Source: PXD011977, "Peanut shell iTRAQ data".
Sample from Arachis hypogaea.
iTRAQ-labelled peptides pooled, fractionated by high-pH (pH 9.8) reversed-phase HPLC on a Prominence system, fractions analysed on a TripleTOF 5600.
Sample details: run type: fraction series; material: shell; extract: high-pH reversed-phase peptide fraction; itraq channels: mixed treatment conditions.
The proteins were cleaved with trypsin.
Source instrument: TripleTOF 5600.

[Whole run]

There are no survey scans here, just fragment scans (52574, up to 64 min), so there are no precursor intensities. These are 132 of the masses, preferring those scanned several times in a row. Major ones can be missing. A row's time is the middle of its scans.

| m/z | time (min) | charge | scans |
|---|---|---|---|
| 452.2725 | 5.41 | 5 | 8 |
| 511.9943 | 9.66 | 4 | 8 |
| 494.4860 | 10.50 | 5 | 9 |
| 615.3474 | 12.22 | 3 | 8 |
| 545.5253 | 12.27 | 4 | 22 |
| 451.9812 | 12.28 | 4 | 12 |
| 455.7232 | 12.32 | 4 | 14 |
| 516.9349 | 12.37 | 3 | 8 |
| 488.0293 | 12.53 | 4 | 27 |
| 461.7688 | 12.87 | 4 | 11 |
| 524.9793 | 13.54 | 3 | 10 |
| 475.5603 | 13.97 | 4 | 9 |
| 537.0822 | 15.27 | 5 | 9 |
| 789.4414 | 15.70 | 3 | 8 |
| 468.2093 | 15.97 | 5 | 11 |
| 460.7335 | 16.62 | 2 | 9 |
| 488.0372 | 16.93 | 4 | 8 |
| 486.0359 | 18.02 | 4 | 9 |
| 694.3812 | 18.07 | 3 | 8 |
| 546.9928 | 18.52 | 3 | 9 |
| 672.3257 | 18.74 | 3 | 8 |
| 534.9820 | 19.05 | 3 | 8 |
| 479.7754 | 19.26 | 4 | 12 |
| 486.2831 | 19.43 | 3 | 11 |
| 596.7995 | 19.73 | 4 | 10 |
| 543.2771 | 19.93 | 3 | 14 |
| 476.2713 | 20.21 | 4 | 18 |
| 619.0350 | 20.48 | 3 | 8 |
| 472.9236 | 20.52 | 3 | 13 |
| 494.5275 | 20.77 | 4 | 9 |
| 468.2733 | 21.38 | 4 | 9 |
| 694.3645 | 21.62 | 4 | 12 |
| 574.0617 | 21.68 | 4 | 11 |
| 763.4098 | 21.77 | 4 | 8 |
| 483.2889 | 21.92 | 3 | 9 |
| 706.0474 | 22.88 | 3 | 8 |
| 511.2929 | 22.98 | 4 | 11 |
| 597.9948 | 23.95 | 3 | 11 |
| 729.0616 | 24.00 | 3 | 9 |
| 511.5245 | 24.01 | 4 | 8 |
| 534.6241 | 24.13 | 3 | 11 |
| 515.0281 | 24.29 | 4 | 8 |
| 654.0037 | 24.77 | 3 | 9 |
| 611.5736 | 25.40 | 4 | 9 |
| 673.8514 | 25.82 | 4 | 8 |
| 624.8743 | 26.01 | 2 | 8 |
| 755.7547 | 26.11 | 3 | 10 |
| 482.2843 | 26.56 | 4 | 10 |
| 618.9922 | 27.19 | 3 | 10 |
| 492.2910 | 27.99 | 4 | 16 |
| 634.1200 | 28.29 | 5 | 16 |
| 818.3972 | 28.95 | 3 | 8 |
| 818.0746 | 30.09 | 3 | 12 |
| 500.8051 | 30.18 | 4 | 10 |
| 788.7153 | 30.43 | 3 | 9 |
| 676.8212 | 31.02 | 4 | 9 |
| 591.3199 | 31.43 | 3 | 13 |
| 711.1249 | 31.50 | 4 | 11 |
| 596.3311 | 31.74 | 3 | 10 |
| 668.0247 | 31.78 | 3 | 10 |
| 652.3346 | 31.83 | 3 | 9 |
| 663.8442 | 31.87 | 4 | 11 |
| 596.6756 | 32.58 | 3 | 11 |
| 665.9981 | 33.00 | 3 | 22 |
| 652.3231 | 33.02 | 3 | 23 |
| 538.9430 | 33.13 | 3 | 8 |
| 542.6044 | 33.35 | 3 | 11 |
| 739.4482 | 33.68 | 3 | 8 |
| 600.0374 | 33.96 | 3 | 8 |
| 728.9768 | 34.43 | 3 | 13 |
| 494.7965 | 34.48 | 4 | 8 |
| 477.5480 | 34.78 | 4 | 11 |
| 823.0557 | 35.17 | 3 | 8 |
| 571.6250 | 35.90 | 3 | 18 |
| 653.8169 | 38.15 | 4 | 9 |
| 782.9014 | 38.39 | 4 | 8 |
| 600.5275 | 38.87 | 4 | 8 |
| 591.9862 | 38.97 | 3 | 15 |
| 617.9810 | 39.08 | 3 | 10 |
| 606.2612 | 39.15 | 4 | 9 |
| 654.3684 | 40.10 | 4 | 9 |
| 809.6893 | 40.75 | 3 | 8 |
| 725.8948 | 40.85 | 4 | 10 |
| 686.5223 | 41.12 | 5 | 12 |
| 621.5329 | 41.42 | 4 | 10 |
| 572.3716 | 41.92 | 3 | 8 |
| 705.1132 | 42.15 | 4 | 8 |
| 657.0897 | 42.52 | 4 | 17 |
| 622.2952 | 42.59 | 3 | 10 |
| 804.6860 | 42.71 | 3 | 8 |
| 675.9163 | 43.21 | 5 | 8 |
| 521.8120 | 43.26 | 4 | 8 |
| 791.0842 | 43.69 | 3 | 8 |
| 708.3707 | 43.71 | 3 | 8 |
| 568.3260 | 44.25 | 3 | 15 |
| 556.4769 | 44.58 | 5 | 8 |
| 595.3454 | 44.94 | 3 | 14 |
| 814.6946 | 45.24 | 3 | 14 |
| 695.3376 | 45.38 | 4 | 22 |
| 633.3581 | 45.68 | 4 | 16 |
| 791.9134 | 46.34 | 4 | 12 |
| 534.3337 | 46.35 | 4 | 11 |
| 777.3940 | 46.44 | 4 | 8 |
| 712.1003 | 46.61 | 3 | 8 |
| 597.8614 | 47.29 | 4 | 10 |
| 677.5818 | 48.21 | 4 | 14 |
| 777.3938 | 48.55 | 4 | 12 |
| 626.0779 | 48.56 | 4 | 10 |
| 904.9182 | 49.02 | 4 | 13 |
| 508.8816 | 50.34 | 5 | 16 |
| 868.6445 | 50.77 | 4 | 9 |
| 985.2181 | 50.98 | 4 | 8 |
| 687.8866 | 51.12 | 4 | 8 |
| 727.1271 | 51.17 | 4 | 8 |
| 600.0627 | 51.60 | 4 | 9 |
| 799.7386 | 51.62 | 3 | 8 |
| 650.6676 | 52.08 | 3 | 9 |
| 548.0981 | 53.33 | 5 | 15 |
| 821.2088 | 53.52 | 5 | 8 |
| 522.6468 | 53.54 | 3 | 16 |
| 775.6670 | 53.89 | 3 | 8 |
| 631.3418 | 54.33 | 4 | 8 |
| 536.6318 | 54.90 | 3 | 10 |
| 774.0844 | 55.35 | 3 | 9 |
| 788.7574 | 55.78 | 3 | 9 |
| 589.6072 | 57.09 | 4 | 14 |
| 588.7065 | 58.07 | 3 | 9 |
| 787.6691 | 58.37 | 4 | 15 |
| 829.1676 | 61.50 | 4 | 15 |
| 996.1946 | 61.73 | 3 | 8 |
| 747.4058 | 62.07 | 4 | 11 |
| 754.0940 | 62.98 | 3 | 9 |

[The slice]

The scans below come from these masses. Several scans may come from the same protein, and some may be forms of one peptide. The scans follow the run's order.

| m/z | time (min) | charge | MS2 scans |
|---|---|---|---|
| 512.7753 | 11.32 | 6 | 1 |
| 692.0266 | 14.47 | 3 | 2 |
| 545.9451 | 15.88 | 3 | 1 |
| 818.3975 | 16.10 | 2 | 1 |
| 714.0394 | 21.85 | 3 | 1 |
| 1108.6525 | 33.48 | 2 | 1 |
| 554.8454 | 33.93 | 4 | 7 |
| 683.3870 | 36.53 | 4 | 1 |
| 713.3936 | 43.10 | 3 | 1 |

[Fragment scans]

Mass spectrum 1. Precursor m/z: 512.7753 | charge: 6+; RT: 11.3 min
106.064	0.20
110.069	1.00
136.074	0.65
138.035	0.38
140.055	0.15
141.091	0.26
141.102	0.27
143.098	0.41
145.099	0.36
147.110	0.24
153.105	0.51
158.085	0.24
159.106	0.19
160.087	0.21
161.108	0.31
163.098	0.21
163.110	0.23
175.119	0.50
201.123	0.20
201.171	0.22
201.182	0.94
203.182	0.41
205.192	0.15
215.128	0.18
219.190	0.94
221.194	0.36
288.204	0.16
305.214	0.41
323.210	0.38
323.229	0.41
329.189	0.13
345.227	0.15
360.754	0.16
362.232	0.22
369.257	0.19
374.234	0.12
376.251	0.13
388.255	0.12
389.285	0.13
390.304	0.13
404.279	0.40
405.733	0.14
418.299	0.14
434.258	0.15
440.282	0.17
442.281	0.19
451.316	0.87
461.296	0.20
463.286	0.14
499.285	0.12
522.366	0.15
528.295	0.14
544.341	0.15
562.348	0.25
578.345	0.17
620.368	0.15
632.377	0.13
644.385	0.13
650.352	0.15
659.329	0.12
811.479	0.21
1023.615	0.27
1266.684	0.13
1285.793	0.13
First choice: not identified

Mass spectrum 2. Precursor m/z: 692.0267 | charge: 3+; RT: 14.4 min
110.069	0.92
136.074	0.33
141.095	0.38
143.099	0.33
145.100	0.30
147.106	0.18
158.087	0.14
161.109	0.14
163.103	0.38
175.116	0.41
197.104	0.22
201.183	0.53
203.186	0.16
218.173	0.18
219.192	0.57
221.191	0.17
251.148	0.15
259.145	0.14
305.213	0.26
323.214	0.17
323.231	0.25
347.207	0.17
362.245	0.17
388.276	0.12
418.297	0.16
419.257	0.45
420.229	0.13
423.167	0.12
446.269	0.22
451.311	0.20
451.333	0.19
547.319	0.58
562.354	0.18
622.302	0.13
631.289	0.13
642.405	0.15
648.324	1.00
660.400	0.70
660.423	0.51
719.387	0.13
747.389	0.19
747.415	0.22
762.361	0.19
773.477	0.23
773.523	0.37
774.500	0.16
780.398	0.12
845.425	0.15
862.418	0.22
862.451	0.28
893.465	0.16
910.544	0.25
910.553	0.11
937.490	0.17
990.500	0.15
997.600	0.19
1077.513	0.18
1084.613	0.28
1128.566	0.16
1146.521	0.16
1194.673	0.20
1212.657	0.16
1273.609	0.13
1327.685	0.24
First choice: (+304.21)-NNDVDQSSHLLTVATR (99%)
Source protein: Ubiquitin carboxyl-terminal hydrolase (UCH6, M4T4B0)
Peak assignments: y1+ 175.12; y3+ 347.21; y4+ 446.27; y5+ 547.32; y6+ 660.40; y7+ 773.48; y8+ 910.54; y10+ 1084.61; y11+ 1212.66; y12+ 1327.69; b1+ 419.26; b3+ 648.32; b4+ 747.39; b5+ 862.42; b7+ 1077.51; y2-NH3+ 259.15; y6-H2O+ 642.41; y11-H2O+ 1194.67; b3-NH3+ 631.29; b8-H2O+ 1146.52; int(HL) 251.15; immonium H 110.07; tag ion 305.21

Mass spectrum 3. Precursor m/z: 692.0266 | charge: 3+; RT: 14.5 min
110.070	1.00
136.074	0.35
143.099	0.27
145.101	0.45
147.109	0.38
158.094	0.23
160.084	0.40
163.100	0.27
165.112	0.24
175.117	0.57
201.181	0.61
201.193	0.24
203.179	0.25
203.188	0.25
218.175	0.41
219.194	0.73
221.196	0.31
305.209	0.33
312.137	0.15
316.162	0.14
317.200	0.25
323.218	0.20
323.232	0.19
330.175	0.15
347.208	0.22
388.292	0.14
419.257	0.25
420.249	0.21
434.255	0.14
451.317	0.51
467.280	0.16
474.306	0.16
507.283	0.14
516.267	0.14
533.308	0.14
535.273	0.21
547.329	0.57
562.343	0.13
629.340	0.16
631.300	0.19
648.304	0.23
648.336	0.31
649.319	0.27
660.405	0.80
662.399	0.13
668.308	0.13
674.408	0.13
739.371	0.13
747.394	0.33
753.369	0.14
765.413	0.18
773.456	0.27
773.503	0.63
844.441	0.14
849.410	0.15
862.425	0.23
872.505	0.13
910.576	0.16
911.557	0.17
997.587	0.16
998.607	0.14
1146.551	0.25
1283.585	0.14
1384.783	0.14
Same precursor as scan 2 and at about the same time. Recurring here: that scan's b1+, b3+, b4+, b5+, y1+, y3+, y5+ and y6+.
First choice: (+304.21)-NNDVDQSSHLLTVATR (99%)
Source protein: Ubiquitin carboxyl-terminal hydrolase (UCH6, M4T4B0)
Peak assignments: y1+ 175.12; y3+ 347.21; y5+ 547.33; y6+ 660.41; y7+ 773.50; y9+ 997.59; b1+ 419.26; b2+ 533.31; b3+ 648.34; b4+ 747.39; b5+ 862.43; y1-NH3+ 158.09; y3-NH3+ 330.18; b2-NH3+ 516.27; b3-NH3+ 631.30; b8-H2O+ 1146.55; b9-H2O+ 1283.59; immonium H 110.07

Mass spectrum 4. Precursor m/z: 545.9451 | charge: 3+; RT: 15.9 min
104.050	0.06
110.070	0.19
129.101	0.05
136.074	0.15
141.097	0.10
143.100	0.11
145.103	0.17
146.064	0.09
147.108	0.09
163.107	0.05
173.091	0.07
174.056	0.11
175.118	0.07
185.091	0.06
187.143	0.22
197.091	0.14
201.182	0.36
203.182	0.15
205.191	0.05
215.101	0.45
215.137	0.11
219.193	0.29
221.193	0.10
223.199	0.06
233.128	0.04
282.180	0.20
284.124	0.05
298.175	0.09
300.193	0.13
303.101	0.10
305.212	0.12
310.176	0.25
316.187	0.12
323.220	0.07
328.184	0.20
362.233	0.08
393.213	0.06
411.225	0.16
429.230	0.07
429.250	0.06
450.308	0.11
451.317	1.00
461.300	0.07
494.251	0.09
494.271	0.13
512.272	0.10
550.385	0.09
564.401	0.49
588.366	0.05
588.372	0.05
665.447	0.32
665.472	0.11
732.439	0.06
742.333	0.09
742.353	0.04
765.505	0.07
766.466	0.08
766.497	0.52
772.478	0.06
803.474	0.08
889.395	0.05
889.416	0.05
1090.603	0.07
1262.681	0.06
First choice: (+42.01)-MEATAGMVAGSHK(+304.21) (99%)
Source protein: Cellulose synthase (Ahy_A08g040868, A0A445C0U5)
Peak assignments: y1+ 451.32; y2+ 588.37; y4+ 732.44; y5+ 803.47; y8+ 1090.60; y10+ 1262.68; b1+ 174.06; b2+ 303.10; a1+ 146.06; immonium M 104.05; immonium H 110.07; tag ion 305.21

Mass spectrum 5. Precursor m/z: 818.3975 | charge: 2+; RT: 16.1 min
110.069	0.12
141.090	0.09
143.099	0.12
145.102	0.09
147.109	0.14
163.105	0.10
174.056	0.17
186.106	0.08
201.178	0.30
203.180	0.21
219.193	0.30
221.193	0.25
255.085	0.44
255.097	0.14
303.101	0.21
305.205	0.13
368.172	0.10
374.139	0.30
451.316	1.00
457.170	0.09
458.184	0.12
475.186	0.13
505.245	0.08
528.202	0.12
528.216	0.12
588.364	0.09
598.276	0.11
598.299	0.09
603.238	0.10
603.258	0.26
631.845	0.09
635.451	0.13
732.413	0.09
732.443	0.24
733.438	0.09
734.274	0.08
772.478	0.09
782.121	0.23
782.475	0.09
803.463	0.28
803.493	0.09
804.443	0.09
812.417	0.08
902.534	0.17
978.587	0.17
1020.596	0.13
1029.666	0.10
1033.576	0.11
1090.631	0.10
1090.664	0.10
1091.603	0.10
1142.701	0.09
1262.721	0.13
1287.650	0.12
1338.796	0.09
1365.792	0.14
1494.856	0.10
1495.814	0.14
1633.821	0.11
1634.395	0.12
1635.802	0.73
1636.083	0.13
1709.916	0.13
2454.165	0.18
The same neutral mass as scan 4, at another charge and at about the same time. Recurring here: that scan's b1+, b2+, y1+, y4+ and y5+.
First choice: (+42.01)-MEATAGMVAGSHK(+304.21) (99%)
Source protein: Cellulose synthase (Ahy_A08g040868, A0A445C0U5)
Peak assignments: y1+ 451.32; y4+ 732.44; y5+ 803.46; y6+ 902.53; y7+ 1033.58; y10++ 631.85; b1+ 174.06; b2+ 303.10; b3+ 374.14; b4+ 475.19; b6+ 603.24; b7+ 734.27; b4-H2O+ 457.17; b5-H2O+ 528.22; prec+ 1635.80; immonium H 110.07

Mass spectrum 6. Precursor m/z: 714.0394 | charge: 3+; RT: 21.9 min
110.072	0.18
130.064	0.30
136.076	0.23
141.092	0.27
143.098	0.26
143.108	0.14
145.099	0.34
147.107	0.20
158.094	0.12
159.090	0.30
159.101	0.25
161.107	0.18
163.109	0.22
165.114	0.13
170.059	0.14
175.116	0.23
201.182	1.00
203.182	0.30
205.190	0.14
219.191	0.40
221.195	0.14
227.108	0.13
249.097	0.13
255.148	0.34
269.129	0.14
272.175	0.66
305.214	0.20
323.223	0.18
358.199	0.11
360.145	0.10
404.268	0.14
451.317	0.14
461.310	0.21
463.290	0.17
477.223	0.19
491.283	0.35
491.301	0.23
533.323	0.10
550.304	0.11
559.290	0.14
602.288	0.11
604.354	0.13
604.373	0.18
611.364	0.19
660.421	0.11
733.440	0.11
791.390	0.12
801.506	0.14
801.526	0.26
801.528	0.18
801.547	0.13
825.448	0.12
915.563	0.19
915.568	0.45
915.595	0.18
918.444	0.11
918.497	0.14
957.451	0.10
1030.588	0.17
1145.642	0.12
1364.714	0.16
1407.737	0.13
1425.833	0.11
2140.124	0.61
First choice: (+304.21)-WIEFDDDNPK(+304.21)PR (99%)
Source protein: Ubiquitin carboxyl-terminal hydrolase (UCH6, M4T4B0)
Peak assignments: y1+ 175.12; y2+ 272.18; y4+ 801.53; y5+ 915.57; y6+ 1030.59; y7+ 1145.64; y9+ 1407.74; b1+ 491.28; b2+ 604.37; y1-NH3+ 158.09; y2-NH3+ 255.15; a1+ 463.29; prec+ 2140.12; immonium W 159.09; tag ion 305.21

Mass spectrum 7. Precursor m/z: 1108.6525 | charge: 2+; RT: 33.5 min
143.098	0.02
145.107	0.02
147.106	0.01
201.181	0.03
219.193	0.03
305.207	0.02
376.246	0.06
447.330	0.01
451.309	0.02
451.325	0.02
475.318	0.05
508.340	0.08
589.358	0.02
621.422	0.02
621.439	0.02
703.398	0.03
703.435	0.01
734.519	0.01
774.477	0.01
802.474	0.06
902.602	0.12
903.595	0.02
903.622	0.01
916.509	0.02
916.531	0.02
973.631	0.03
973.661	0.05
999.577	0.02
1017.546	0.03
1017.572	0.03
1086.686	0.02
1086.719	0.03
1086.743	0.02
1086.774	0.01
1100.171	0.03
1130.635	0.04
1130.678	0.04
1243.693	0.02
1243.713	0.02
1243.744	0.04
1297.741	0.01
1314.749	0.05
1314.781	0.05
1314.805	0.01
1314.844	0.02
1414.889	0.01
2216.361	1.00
First choice: (+304.21)-AVNNVNTIIAPALIGK(+304.21) (99%)
Source protein: phosphopyruvate hydratase (Ahy_B06g082926, A0A444YP26)
Peak assignments: y1+ 451.33; y2+ 508.34; y3+ 621.42; y4+ 734.52; y6+ 902.60; y7+ 973.63; y8+ 1086.72; y11+ 1414.89; b1+ 376.25; b2+ 475.32; b3+ 589.36; b4+ 703.40; b5+ 802.47; b6+ 916.51; b7+ 1017.57; b8+ 1130.64; b9+ 1243.74; b10+ 1314.78; b10-NH3+ 1297.74; a2+ 447.33; a5+ 774.48; prec-NH3++ 1100.17; prec+ 2216.36

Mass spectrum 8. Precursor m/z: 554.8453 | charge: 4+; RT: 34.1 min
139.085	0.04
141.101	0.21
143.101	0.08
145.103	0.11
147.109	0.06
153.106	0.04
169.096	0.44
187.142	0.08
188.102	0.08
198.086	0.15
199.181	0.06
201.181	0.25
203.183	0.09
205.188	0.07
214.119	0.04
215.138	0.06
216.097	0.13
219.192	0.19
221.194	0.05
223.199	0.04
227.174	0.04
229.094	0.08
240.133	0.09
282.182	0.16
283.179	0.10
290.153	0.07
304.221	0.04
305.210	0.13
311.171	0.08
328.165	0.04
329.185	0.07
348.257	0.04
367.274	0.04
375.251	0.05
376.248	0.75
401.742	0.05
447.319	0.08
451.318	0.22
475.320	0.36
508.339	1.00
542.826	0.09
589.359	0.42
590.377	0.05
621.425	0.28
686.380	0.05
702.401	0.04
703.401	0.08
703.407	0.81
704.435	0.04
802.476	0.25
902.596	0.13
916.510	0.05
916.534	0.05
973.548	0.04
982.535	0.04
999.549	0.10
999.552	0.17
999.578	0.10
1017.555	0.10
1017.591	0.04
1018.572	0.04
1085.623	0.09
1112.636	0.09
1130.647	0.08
The same neutral mass as scan 7, in a different charge state. Recurring here: that scan's b5+, b6+, b7+, b8+, y1+, y2+, y3+ and y6+.
First choice: (+304.21)-AVNNVNTIIAPALIGK(+304.21) (99%)
Source protein: phosphopyruvate hydratase (Ahy_B06g082926, A0A444YP26)
Peak assignments: y1+ 451.32; y2+ 508.34; y3+ 621.43; y6+ 902.60; b1+ 376.25; b2+ 475.32; b3+ 589.36; b4+ 703.41; b5+ 802.48; b6+ 916.51; b7+ 1017.56; b8+ 1130.65; b4-NH3+ 686.38; b7-H2O+ 999.55; b8-H2O+ 1112.64; a1+ 348.26; a2+ 447.32; int(AP-CO) 141.10; int(AP) 169.10; int(TI-CO) 187.14; int(NT-CO) 188.10; int(NT-H2O) 198.09; int(II-CO) 199.18; int(VN) 214.12; int(TI) 215.14; int(NT) 216.10; int(II) 227.17; int(NN) 229.09; int(APA) 240.13; int(IAP) 282.18; tag ion 305.21

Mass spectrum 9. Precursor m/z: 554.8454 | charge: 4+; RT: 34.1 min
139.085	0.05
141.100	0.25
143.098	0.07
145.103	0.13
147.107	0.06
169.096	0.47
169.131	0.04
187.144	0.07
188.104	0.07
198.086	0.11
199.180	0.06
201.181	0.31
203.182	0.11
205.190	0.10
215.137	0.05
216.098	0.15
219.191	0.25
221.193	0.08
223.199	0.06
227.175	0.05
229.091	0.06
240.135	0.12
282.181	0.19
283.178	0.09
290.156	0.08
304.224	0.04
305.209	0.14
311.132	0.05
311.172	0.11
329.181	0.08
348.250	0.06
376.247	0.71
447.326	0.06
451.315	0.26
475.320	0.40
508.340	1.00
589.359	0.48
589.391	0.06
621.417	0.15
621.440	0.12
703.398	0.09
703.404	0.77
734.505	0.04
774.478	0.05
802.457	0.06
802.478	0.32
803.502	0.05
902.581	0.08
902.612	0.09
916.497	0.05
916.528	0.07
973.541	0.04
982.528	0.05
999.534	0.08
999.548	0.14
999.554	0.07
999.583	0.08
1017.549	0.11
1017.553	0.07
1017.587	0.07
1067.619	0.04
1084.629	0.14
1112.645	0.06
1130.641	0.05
The same precursor as scan 8 and at about the same time. The peaks in common include scan 8's b5+, b6+, b7+, b8+, y1+, y2+, y3+ and y6+.
First choice: (+304.21)-AVNNVNTIIAPALIGK(+304.21) (99%)
Source protein: phosphopyruvate hydratase (Ahy_B06g082926, A0A444YP26)
Peak assignments: y1+ 451.32; y2+ 508.34; y3+ 621.42; y4+ 734.51; y6+ 902.61; b1+ 376.25; b2+ 475.32; b3+ 589.36; b4+ 703.40; b5+ 802.48; b6+ 916.53; b7+ 1017.55; b8+ 1130.64; b7-H2O+ 999.55; b8-H2O+ 1112.65; a1+ 348.25; a2+ 447.33; a5+ 774.48; int(AP-CO) 141.10; int(AP) 169.10; int(TI-CO) 187.14; int(NT-CO) 188.10; int(NT-H2O) 198.09; int(II-CO) 199.18; int(TI) 215.14; int(NT) 216.10; int(II) 227.18; int(NN) 229.09; int(APA) 240.14; int(IAP) 282.18; int(NTI-H2O) 311.17; int(NTI) 329.18; tag ion 305.21

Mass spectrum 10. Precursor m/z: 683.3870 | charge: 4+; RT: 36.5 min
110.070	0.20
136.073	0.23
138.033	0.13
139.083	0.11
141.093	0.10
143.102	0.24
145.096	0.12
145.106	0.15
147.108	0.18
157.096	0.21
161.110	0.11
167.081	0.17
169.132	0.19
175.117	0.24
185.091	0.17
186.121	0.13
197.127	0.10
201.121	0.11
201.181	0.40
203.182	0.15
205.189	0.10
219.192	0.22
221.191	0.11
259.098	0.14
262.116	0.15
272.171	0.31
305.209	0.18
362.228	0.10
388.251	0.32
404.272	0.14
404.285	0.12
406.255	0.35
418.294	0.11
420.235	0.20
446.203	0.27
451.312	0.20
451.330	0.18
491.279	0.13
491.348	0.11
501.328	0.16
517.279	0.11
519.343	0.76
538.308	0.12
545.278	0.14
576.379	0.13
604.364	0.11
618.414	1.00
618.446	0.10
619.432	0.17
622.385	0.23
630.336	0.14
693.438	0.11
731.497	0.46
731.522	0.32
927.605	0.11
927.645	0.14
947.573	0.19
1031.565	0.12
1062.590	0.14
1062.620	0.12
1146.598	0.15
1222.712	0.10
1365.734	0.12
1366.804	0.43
First choice: (+304.21)-TLVLPVPSFNVIN(+0.98)GGSHAGNK(+304.21) (90%)
Source protein: a variant or close relative of phosphopyruvate hydratase (Ahy_B06g082926, A0A444YP26)
Peak assignments: y1+ 451.31; y3+ 622.39; y8+ 1031.57; y9+ 1146.60; y10++ 630.34; b1+ 406.26; b2+ 519.34; b3+ 618.41; b4+ 731.50; b6+ 927.61; b2-H2O+ 501.33; a2+ 491.35; int(PSFN) 446.20; immonium H 110.07

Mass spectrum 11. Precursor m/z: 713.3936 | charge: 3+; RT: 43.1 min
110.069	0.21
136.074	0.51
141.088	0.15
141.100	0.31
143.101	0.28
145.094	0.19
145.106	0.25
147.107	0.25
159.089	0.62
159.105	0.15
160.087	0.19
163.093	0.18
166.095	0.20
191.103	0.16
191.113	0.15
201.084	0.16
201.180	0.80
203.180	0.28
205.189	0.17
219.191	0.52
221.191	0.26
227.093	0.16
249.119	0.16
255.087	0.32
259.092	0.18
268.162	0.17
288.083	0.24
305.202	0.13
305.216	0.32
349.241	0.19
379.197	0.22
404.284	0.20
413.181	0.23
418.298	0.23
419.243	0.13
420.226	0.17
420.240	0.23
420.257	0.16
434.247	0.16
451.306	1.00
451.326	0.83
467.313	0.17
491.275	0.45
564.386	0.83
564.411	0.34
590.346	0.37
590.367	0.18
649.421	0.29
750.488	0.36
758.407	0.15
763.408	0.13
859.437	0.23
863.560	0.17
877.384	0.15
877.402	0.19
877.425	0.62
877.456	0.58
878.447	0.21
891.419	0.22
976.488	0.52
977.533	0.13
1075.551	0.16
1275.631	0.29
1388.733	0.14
First choice: (+304.21)-DAVGN(+0.98)DVVAELWLK(+304.21) (95%)
Source protein: plastoquinol--plastocyanin reductase (Ahy_A03g015418, A0A445E0E4)
Peak assignments: y1+ 451.33; y2+ 564.41; y3+ 750.49; y4+ 863.56; b1+ 420.24; b2+ 491.28; b3+ 590.35; b6+ 877.43; b7+ 976.49; b8+ 1075.55; b10+ 1275.63; b11+ 1388.73; int(GN(+0.98)D) 288.08; immonium W 159.09; tag ion 305.22

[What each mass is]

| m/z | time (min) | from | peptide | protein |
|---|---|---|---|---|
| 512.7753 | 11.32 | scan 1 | unknown | - |
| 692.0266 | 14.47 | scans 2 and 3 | (+304.21)-NNDVDQSSHLLTVATR | UCH6 |
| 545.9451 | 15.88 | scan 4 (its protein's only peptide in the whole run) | (+42.01)-MEATAGMVAGSHK(+304.21) | Cellulose synthase (A0A445C0U5) (rests on one peptide) |
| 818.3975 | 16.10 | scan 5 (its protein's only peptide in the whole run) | (+42.01)-MEATAGMVAGSHK(+304.21) | Cellulose synthase (A0A445C0U5) (rests on one peptide) |
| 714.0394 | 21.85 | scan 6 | (+304.21)-WIEFDDDNPK(+304.21)PR | UCH6 |
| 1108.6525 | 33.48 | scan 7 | (+304.21)-AVNNVNTIIAPALIGK(+304.21) | phosphopyruvate hydratase (A0A444YP26) |
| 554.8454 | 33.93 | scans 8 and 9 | (+304.21)-AVNNVNTIIAPALIGK(+304.21) | phosphopyruvate hydratase (A0A444YP26) |
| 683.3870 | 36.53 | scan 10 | (+304.21)-TLVLPVPSFNVIN(+0.98)GGSHAGNK(+304.21) | a variant or close relative of phosphopyruvate hydratase (A0A444YP26) |
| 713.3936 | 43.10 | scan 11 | (+304.21)-DAVGN(+0.98)DVVAELWLK(+304.21) | plastoquinol--plastocyanin reductase (A0A445E0E4) |

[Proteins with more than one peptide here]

- Scans 2, 3 and 6: 2 peptides of Ubiquitin carboxyl-terminal hydrolase (UCH6, M4T4B0). These scans cover residues 141-156 and 440-451 of its 480 residues.
- Scans 7, 8, 9 and 10: 2 peptides of phosphopyruvate hydratase (Ahy_B06g082926, A0A444YP26) or of its close relatives.